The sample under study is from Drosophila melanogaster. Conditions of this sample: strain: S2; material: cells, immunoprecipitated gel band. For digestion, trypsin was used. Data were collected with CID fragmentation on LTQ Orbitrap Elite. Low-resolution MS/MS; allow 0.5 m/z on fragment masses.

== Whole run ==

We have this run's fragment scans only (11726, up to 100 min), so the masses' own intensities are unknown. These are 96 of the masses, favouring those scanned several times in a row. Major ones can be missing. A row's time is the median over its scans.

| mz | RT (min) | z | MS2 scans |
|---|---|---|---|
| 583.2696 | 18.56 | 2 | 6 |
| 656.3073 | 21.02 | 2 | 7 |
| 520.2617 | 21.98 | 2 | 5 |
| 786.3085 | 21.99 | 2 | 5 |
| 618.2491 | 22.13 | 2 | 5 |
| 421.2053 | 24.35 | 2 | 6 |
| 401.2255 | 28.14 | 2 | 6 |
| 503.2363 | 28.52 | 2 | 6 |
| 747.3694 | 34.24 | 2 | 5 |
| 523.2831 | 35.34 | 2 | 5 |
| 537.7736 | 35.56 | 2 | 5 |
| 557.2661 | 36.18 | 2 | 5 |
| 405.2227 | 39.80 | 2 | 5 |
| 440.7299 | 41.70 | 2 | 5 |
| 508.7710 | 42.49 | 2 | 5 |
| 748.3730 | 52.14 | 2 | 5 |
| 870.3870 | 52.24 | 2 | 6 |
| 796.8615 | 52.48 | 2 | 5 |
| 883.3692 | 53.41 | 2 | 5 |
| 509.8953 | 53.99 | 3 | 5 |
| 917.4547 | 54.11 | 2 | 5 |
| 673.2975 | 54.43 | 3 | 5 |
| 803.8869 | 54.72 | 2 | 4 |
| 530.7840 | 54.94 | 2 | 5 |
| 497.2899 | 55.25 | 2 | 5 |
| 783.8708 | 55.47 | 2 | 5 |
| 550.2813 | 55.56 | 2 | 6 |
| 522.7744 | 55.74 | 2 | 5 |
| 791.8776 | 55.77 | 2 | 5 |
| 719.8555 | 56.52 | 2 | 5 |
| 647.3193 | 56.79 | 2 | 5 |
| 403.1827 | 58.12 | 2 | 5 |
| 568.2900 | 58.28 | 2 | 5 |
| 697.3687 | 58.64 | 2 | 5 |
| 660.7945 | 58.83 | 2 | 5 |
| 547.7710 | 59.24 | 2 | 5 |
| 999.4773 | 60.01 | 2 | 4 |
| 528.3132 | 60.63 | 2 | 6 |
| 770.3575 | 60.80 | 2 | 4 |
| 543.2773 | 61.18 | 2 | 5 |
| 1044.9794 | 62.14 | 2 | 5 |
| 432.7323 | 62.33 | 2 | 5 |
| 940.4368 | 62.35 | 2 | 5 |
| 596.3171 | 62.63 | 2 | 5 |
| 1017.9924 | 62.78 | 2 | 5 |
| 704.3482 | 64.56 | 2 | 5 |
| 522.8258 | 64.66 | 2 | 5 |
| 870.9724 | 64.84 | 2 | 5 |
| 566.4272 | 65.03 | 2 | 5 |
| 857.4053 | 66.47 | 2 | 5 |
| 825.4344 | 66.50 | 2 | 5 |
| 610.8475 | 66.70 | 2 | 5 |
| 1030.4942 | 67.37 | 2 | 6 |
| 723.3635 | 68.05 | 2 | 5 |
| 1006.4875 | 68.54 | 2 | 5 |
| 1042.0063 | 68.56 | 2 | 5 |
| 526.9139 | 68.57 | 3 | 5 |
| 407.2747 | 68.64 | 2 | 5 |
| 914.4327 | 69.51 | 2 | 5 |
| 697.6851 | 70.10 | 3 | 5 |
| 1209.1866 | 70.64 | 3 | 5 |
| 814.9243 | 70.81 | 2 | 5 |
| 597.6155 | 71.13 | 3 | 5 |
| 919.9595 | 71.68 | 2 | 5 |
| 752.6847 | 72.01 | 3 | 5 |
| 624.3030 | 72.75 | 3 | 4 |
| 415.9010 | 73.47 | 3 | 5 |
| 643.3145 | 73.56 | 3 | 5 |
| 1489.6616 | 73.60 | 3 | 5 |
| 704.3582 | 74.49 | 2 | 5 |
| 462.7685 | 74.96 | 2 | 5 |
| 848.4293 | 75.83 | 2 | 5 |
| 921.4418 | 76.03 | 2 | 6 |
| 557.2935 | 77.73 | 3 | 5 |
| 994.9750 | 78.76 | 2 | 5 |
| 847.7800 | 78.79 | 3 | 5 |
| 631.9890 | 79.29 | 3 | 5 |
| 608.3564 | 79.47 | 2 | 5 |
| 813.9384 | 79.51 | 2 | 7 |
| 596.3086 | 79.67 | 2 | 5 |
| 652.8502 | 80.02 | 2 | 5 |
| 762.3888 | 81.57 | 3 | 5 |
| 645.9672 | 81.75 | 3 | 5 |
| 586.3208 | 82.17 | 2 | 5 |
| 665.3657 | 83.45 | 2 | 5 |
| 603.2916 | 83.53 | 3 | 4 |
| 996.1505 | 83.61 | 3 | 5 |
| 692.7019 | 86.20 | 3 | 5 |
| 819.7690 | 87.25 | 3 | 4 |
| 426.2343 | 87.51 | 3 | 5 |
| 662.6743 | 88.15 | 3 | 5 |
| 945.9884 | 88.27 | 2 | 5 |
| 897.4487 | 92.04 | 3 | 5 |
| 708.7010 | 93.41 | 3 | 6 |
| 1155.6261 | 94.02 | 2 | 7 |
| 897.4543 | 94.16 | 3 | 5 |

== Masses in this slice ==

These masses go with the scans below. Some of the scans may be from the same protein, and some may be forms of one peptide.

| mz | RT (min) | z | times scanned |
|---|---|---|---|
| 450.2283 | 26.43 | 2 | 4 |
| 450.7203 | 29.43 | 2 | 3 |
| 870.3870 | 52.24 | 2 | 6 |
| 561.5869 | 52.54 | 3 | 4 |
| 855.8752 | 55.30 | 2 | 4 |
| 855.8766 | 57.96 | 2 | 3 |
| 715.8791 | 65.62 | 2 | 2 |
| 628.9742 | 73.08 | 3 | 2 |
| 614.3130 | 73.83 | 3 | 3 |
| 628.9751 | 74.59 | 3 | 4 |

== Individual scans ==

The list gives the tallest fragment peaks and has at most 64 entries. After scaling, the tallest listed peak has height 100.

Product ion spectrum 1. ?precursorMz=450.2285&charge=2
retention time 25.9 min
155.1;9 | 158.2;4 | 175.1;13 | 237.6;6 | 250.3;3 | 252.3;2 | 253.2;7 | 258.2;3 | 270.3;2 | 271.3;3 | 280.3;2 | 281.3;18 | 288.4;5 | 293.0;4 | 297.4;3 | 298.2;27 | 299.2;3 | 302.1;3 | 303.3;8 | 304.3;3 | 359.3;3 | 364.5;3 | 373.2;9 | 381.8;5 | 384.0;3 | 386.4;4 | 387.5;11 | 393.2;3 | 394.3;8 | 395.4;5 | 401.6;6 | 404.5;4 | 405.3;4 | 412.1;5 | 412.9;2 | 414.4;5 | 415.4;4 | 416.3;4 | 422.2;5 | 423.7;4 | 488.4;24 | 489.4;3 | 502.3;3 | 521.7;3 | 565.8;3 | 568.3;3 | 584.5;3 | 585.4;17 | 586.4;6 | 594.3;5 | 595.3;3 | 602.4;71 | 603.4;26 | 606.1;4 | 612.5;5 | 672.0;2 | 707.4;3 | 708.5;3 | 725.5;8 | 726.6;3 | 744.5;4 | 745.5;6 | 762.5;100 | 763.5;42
Fragment matches:
mz,ion
175.1,y1
288.4,y2
488.4,y4
602.4,y5
762.5,y6
298.2,b2
725.5,b6
158.2,y1-NH3
271.3,y2-NH3
585.4,y5-NH3
744.5,y6-H2O
745.5,y6-NH3
280.3,b2-H2O
394.3,b3-H2O
594.3,b5-H2O
707.4,b6-H2O
489.4,y4 isotope
586.4,y5-NH3 isotope
603.4,y5 isotope
726.6,b6 isotope
763.5,y6 isotope
What it could be:
1. HC(+57.02)NSIIR	99%
From: Protein timeless (tim, P49021)

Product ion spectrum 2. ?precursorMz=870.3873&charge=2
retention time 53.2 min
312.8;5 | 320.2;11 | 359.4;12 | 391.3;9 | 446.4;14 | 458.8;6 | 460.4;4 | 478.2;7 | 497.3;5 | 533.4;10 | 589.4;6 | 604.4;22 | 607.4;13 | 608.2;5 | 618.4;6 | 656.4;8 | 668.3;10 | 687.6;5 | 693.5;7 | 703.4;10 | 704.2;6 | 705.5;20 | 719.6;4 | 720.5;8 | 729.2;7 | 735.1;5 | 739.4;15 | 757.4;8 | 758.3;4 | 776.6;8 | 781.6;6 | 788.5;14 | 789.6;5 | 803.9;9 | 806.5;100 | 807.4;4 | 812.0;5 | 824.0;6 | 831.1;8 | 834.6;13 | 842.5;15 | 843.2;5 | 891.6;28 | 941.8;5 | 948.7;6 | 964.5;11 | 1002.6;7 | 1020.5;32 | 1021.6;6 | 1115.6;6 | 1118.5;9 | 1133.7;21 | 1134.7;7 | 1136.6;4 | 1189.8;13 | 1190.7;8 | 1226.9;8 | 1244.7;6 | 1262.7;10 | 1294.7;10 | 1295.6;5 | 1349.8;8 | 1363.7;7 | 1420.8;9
Fragment matches:
mz,ion
359.4,y3
446.4,y4
533.4,y5
604.4,y6
705.5,y7
776.6,y8
891.6,y9
1020.5,y10
1133.7,y11
1262.7,y12
1349.8,y13
1420.8,y14
320.2,b2
391.3,b3
478.2,b4
607.4,b5
720.5,b6
964.5,b8
1136.6,b10
1294.7,b12
687.6,y7-H2O
1002.6,y10-H2O
1115.6,y11-H2O
1244.7,y12-H2O
460.4,b4-H2O
589.4,b5-H2O
703.4,b6-NH3
1118.5,b10-H2O
1189.8,b11-H2O
1363.7,b13-H2O
608.2,b5 isotope
1021.6,y10 isotope
1134.7,y11 isotope
1190.7,b11-H2O isotope
1295.6,b12 isotope
What it could be:
1. (+57.02)-FDASELEDATASSPSR	55%
2. FD(+57.02)ASELEDATASSPSR	20%
Too few site-determining ions to place the modification firmly.
From: Protein timeless (tim, P49021), if the peptide is right

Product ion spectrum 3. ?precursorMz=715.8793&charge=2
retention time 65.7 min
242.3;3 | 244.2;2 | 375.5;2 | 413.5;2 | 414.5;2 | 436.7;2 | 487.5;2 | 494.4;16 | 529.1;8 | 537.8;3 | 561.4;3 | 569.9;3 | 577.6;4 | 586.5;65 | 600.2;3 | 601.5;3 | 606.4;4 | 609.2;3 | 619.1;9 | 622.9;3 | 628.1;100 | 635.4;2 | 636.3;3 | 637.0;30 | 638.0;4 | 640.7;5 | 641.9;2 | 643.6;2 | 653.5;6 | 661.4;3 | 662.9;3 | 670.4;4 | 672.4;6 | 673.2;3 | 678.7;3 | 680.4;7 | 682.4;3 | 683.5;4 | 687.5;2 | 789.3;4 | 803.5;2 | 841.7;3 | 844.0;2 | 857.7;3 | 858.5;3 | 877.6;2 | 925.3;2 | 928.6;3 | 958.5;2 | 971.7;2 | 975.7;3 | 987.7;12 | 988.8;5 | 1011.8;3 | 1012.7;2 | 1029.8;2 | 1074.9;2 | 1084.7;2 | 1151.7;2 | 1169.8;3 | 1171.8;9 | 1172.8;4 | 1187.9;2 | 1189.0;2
Fragment matches:
mz,ion
244.2,y2
561.4,y5
803.5,y7
987.7,y9
494.4,y9++
1171.8,y11
586.5,y11++
637.0,y12++
1187.9,b12
242.3,b3-H2O
1169.8,b12-H2O
628.1,y12-H2O++ or b7
988.8,y9 isotope
1172.8,y11 isotope
1189.0,b12 isotope
What it could be:
1. ASTPSPSEIFAVPK	99%
From: Protein timeless (tim, P49021)

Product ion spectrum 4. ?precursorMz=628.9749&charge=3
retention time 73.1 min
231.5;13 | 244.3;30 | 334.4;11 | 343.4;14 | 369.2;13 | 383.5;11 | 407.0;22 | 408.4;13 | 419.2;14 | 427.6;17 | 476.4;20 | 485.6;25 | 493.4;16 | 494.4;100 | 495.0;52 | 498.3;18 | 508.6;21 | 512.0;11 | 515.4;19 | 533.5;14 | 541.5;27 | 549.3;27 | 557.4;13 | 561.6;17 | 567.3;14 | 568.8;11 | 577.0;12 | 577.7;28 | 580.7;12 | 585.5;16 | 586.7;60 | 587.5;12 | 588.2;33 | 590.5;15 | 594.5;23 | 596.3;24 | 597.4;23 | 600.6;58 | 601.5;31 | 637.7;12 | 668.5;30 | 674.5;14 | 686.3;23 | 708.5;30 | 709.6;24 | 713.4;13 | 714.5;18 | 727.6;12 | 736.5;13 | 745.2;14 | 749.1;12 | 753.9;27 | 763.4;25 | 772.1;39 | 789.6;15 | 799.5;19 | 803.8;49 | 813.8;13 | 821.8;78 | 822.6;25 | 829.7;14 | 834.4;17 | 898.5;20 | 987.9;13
Relative to scan 3, the neutral mass is about 454.16 Da heavier. Recurring here: scan 3's y2, y5, y9 and y9++.
Fragment matches:
mz,ion
244.3,y2
343.4,y3
561.6,y5
674.5,y6
987.9,y9
494.4,y9++
600.6,y11++
585.5,b6
686.3,b7
898.5,b9
736.5,b14++
772.1,b15++
821.8,b16++
567.3,b6-H2O
668.5,b7-H2O
498.3,b5 or b10++
803.8,y15++ or y7
What it could be:
1. AHAM(+15.99)ASTPS(+27.99)PSEIFAVPK	70%
2. AHAM(+15.99)AST(+27.99)PSPSEIFAVPK	5%
Too few site-determining ions to place the modification firmly.
From: Protein timeless (tim, P49021), if the peptide is right

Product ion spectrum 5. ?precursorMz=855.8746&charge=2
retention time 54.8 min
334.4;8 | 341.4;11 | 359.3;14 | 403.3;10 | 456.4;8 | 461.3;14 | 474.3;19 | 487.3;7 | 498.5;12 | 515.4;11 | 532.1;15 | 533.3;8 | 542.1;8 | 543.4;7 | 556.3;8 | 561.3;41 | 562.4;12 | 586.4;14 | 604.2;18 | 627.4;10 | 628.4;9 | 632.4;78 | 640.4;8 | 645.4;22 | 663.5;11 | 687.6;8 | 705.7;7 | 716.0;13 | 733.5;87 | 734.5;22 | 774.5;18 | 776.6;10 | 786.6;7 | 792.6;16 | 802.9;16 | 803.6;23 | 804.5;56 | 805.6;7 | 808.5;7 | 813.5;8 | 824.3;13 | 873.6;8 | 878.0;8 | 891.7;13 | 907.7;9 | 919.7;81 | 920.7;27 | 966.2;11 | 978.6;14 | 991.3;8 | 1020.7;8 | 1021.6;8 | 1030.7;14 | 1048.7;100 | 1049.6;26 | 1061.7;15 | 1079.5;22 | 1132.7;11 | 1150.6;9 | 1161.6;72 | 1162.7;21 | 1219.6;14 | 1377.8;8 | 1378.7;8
Fragment matches:
mz,ion
359.3,y3
474.3,y4
561.3,y5
632.4,y6
733.5,y7
804.5,y8
919.7,y9
1048.7,y10
1161.6,y11
1377.8,y13
334.4,b3
663.5,b6
792.6,b7
978.6,b9
1079.5,b10
1150.6,b11
341.4,y3-H2O
456.4,y4-H2O
543.4,y5-H2O
645.4,b6-H2O
774.5,b7-H2O
1219.6,b12-H2O
562.4,y5 isotope
734.5,y7 isotope
805.6,y8 isotope
920.7,y9 isotope
1049.6,y10 isotope
1162.7,y11 isotope
1378.7,y13 isotope
What it could be:
1. FDASELEDATASS(+27.99)PSR	75%
2. FDASELEDATASSPS(+27.99)R	10%
Too few site-determining ions to place the modification firmly.
From: Protein timeless (tim, P49021)

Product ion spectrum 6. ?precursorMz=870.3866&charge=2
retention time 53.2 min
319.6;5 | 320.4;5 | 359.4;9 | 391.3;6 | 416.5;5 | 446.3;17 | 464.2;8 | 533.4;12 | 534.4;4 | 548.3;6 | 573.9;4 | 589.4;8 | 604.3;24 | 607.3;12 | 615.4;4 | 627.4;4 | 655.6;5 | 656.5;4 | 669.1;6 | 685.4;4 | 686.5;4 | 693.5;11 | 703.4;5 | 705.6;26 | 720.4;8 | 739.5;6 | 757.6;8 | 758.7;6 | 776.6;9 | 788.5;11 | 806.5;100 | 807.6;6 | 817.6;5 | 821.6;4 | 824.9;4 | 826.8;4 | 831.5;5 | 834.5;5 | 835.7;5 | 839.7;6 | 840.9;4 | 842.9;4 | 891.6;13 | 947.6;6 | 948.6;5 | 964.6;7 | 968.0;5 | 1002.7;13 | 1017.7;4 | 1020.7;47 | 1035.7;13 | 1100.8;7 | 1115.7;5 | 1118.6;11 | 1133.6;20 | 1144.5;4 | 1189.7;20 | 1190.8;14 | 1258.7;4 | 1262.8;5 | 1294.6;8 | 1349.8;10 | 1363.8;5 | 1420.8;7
Fragment matches:
mz,ion
359.4,y3
446.3,y4
533.4,y5
604.3,y6
705.6,y7
776.6,y8
891.6,y9
1020.7,y10
1133.6,y11
1262.8,y12
1349.8,y13
1420.8,y14
320.4,b2
391.3,b3
607.3,b5
720.4,b6
964.6,b8
1035.7,b9
1294.6,b12
1115.7,y11-H2O
589.4,b5-H2O
831.5,b7-H2O
1017.7,b9-H2O
1118.6,b10-H2O
1189.7,b11-H2O
1363.8,b13-H2O
821.6,a7
534.4,y5 isotope
1190.8,b11-H2O isotope
What it could be:
1. FD(+57.02)ASELEDATASSPSR	35%
2. (+57.02)-FDASELEDATASSPSR	35%
Too few site-determining ions to place the modification firmly.
From: Protein timeless (tim, P49021), if the peptide is right

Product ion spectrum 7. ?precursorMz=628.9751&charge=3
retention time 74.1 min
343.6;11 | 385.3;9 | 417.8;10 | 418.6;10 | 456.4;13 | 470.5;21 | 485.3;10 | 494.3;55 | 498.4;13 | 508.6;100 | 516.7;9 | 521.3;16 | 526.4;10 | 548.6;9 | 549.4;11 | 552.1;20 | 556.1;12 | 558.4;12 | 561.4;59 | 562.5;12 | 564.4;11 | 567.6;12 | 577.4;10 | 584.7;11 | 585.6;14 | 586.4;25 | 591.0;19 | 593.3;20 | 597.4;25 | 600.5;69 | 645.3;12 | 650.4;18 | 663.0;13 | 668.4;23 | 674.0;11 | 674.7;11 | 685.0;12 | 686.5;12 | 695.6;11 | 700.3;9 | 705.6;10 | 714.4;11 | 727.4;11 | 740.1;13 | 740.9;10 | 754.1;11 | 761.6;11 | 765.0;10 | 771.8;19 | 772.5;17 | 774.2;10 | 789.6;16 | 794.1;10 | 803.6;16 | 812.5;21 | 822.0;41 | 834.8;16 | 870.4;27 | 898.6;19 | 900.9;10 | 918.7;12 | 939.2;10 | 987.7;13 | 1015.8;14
Fragment matches:
mz,ion
561.4,y5
674.7,y6
918.7,y8
1015.8,y9
508.6,y9++
552.1,y10++
600.5,y11++
498.4,b5
686.5,b7
663.0,b13++
668.4,b7-H2O
803.6,y7 or y15++
562.5,y5 isotope
What it could be:
1. AHAM(+15.99)ASTPSPS(+27.99)EIFAVPK	45%
2. AHAM(+15.99)ASTPS(+27.99)PSEIFAVPK	30%
3. AHAM(+15.99)AST(+27.99)PSPSEIFAVPK	5%
4. (+27.99)-AHAM(+15.99)ASTPSPSEIFAVPK	5%
Too few site-determining ions to place the modification firmly.
From: Protein timeless (tim, P49021)

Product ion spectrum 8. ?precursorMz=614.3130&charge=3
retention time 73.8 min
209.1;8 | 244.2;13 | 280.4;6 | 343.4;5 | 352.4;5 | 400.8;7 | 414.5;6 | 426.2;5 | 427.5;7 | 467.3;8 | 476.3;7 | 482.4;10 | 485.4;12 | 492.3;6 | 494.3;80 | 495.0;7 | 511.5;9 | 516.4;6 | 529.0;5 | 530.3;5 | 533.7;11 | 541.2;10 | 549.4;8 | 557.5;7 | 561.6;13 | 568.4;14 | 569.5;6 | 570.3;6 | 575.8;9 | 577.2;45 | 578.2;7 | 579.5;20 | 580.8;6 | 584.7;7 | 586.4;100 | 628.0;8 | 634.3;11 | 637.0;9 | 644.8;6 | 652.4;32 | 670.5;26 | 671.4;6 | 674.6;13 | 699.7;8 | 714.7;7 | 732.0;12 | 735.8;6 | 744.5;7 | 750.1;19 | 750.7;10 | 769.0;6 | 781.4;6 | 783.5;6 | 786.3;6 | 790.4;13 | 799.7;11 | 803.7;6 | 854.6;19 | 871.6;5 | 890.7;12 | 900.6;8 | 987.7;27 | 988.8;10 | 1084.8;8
Against scan 3, this peptide measures about 410.17 Da heavier. Recurring here: that scan's y2, y5, y7, y9, y9++, y11++ and y12++.
Fragment matches:
mz,ion
244.2,y2
343.4,y3
414.5,y4
561.6,y5
674.6,y6
803.7,y7
890.7,y8
987.7,y9
494.3,y9++
586.4,y11++
637.0,y12++
209.1,b2
280.4,b3
482.4,b5
670.5,b7
854.6,b9
476.3,b10++
750.1,b15++
799.7,b16++
485.4,y9-H2O++
628.0,y12-H2O++
652.4,b7-H2O
467.3,b10-H2O++
790.4,b16-H2O++
671.4,b7 isotope
988.8,y9 isotope
What it could be:
1. AHAMASTPSPSEIFAVPK	99%
From: Protein timeless (tim, P49021)

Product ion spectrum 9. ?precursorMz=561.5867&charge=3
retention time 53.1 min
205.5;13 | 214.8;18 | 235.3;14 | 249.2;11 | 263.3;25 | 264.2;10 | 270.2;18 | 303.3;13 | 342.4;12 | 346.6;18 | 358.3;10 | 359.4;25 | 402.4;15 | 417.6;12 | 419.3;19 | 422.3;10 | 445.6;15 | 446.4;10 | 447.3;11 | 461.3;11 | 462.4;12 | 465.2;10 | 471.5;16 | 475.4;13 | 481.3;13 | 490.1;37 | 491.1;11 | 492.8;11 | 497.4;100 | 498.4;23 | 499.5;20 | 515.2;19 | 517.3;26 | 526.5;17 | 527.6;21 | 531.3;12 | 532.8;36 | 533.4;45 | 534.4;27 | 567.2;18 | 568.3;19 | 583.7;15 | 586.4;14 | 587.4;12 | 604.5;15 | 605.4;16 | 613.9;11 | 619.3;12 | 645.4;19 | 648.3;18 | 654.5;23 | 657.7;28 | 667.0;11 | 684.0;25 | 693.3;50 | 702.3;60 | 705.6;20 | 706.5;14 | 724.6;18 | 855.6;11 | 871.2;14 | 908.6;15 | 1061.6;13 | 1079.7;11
Fragment matches:
mz,ion
359.4,y3
533.4,y5
604.5,y6
705.6,y7
263.3,b2
490.1,b9++
1079.7,b10
645.4,b6-H2O
235.3,a2
What it could be:
1. FDASELEDATASSPSR	90%
From: Protein timeless (tim, P49021)

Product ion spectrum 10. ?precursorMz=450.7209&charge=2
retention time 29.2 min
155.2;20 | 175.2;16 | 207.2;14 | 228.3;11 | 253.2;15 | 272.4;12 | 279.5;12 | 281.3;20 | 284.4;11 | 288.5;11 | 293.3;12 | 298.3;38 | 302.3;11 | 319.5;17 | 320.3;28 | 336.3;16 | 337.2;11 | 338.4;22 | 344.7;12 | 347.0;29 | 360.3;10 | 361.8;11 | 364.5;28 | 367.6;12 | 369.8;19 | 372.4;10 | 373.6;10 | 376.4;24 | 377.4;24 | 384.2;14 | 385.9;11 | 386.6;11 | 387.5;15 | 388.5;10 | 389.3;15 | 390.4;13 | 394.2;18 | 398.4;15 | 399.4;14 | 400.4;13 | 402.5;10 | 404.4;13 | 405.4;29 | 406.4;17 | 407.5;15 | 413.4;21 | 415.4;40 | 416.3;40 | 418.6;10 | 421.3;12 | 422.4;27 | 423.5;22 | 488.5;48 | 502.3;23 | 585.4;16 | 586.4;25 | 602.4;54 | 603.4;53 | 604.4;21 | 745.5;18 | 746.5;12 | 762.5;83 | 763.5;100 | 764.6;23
Compared with scan 1, the neutral mass is about 0.98 Da heavier. Shared peaks include scan 1's b2, y1 and y4.
Fragment matches:
mz,ion
175.2,y1
488.5,y4
603.4,y5
302.3,y5++
763.5,y6
298.3,b2
586.4,y5-NH3
745.5,y6-H2O
604.4,y5 isotope
764.6,y6 isotope
What it could be:
1. HC(+57.02)N(+0.98)SIIR	98%
From: Protein timeless (tim, P49021)

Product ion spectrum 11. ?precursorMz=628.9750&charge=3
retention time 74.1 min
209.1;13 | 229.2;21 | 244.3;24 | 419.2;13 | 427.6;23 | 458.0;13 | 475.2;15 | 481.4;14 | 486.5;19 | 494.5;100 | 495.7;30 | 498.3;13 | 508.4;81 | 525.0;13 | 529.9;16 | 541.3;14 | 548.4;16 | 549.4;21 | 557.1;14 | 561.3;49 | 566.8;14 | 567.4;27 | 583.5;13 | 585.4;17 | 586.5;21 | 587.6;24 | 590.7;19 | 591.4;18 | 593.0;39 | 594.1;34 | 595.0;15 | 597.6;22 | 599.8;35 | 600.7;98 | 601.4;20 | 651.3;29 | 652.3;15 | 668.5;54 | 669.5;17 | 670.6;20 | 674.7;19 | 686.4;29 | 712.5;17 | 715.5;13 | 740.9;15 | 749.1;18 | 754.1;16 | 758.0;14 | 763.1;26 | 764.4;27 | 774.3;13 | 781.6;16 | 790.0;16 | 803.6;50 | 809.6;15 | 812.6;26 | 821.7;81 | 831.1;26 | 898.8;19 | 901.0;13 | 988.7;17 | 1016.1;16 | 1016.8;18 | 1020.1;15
Fragment matches:
mz,ion
244.3,y2
561.3,y5
674.7,y6
803.6,y7
494.5,y9++
600.7,y11++
651.3,y12++
209.1,b2
585.4,b6
686.4,b7
821.7,b16++
567.4,b6-H2O
498.3,b5 or b10++
What it could be:
1. AHAM(+15.99)ASTPS(+27.99)PSEIFAVPK	45%
2. AHAM(+15.99)ASTPSPS(+27.99)EIFAVPK	35%
Too few site-determining ions to place the modification firmly.
From: Protein timeless (tim, P49021)

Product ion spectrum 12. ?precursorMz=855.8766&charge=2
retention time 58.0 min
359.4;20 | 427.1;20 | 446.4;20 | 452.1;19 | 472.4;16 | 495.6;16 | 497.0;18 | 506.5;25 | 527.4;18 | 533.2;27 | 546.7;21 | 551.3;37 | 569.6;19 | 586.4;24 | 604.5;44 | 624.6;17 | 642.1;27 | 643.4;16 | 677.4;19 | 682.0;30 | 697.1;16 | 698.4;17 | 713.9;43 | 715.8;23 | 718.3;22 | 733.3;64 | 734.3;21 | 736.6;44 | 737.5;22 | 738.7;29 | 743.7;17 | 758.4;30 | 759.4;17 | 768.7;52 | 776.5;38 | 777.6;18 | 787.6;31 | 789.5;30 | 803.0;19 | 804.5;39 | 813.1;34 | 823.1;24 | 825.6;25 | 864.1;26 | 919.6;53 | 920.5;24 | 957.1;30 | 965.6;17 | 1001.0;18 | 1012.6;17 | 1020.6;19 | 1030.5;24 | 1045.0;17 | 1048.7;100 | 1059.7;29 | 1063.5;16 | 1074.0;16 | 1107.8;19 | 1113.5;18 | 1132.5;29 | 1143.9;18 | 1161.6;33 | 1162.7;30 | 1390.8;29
Relative to scan 9, the neutral mass is about 28.00 Da heavier. The peaks in common include scan 9's y3, y5 and y6. Shifted by that mass: that scan's y7 to 733.3.
Fragment matches:
mz,ion
359.4,y3
446.4,y4
533.2,y5
604.5,y6
733.3,y7
804.5,y8
919.6,y9
1048.7,y10
1161.6,y11
586.4,y6-H2O
1030.5,y10-H2O
734.3,y7 isotope
920.5,y9 isotope
1162.7,y11 isotope
What it could be:
1. FDASELEDAT(+27.99)ASSPSR	85%
From: Protein timeless (tim, P49021)

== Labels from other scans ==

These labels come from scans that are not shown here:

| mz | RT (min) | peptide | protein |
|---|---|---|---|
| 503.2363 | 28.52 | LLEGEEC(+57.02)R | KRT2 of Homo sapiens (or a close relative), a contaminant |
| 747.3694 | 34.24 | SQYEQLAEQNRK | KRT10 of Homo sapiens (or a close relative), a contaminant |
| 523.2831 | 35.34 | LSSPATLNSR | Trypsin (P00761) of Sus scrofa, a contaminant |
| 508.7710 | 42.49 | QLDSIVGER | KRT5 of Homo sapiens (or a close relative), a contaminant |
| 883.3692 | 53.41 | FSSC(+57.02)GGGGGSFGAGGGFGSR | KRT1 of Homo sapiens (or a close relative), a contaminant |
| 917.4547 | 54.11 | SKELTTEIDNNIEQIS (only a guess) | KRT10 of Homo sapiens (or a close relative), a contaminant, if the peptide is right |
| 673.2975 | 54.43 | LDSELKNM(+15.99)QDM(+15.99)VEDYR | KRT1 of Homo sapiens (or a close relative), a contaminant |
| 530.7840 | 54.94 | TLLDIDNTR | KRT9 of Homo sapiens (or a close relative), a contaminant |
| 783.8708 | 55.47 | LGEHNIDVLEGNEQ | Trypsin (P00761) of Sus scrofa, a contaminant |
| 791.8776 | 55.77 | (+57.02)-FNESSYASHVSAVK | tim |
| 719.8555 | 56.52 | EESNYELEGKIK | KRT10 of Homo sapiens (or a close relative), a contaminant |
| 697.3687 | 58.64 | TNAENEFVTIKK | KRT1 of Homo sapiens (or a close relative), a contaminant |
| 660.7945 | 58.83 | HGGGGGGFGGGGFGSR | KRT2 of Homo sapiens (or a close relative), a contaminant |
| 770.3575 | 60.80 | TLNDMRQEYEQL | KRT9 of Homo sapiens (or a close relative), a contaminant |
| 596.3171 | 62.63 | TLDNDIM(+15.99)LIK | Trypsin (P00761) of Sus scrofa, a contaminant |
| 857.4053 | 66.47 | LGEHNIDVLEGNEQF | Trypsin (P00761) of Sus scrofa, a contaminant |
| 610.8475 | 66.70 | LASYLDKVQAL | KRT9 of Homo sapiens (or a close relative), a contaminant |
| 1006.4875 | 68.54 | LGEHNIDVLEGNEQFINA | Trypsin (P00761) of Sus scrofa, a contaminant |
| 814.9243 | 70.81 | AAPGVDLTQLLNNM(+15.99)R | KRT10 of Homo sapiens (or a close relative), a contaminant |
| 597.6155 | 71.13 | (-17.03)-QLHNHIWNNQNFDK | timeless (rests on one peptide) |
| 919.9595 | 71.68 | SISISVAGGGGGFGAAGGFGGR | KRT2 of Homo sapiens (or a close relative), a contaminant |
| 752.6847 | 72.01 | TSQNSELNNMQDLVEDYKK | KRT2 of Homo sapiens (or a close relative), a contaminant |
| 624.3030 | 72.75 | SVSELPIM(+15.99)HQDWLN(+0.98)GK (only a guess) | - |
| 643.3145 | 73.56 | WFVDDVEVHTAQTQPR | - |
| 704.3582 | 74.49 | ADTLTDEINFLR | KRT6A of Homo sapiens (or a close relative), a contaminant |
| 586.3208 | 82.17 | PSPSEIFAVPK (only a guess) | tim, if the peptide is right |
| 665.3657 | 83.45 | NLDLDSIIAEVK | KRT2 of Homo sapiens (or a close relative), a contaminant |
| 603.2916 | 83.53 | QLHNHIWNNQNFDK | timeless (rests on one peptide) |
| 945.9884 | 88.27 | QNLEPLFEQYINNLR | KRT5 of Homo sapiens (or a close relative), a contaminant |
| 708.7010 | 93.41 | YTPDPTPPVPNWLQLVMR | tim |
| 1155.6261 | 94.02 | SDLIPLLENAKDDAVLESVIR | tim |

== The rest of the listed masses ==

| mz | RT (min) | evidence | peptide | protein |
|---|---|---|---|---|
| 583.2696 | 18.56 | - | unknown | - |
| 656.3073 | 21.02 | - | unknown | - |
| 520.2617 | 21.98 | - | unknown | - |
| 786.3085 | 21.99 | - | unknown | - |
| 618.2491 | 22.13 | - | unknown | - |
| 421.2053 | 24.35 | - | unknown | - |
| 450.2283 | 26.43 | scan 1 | HC(+57.02)NSIIR | tim |
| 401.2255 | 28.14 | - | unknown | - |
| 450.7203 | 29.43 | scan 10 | HC(+57.02)N(+0.98)SIIR | tim |
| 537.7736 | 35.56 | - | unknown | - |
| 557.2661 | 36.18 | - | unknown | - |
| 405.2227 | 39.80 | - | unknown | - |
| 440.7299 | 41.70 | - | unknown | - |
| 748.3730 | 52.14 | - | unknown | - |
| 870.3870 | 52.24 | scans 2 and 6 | (+57.02)-FDASELEDATASSPSR (uncertain) | tim, if the peptide is right |
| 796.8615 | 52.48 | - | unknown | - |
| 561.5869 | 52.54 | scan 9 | FDASELEDATASSPSR | tim |
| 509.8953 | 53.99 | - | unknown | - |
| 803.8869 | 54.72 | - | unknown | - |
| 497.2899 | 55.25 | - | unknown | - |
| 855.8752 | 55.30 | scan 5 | FDASELEDATASS(+27.99)PSR (site uncertain) | tim |
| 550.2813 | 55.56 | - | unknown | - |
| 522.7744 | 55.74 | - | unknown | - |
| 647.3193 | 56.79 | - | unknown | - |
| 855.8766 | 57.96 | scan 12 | FDASELEDAT(+27.99)ASSPSR | tim |
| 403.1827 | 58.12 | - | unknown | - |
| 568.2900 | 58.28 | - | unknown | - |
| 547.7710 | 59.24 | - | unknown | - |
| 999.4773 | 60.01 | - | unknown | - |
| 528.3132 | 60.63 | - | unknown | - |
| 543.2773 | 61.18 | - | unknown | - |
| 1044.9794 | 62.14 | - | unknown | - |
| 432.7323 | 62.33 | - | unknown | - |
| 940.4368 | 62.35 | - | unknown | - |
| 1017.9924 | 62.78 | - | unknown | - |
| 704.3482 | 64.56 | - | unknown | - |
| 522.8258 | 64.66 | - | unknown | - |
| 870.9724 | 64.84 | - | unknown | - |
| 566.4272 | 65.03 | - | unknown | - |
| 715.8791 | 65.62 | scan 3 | ASTPSPSEIFAVPK | tim |
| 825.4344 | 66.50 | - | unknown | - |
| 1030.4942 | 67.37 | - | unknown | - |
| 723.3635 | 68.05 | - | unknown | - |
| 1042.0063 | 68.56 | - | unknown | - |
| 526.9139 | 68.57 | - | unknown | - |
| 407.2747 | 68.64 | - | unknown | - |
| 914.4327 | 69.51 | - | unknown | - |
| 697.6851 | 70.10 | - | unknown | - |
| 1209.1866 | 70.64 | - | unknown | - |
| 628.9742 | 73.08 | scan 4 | AHAM(+15.99)ASTPS(+27.99)PSEIFAVPK (uncertain) | tim, if the peptide is right |
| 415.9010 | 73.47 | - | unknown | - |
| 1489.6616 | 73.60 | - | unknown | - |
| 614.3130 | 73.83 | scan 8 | AHAMASTPSPSEIFAVPK | tim |
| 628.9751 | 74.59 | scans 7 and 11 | AHAM(+15.99)ASTPS(+27.99)PSEIFAVPK (site uncertain) | tim |
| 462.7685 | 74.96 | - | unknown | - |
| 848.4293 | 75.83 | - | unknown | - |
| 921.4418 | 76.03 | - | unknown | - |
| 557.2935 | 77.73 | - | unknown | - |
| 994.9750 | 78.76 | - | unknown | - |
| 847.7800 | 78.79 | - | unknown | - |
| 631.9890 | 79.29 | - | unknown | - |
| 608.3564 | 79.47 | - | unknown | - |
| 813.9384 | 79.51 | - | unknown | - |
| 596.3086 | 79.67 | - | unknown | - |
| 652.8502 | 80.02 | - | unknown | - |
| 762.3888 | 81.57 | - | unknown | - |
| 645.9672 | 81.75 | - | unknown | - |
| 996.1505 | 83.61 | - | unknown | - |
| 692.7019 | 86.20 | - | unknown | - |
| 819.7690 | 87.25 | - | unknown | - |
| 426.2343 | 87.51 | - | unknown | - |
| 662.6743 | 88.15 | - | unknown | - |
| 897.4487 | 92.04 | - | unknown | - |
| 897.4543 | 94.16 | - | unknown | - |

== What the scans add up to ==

- Scans 1, 3, 5, 7, 8, 9, 10, 11 and 12: 4 peptides of Protein timeless (tim, P49021). These scans cover residues 1118-1133, 1172-1189 and 1192-1198 of its 1398 residues. Scans 2, 4 and 6 may belong here too.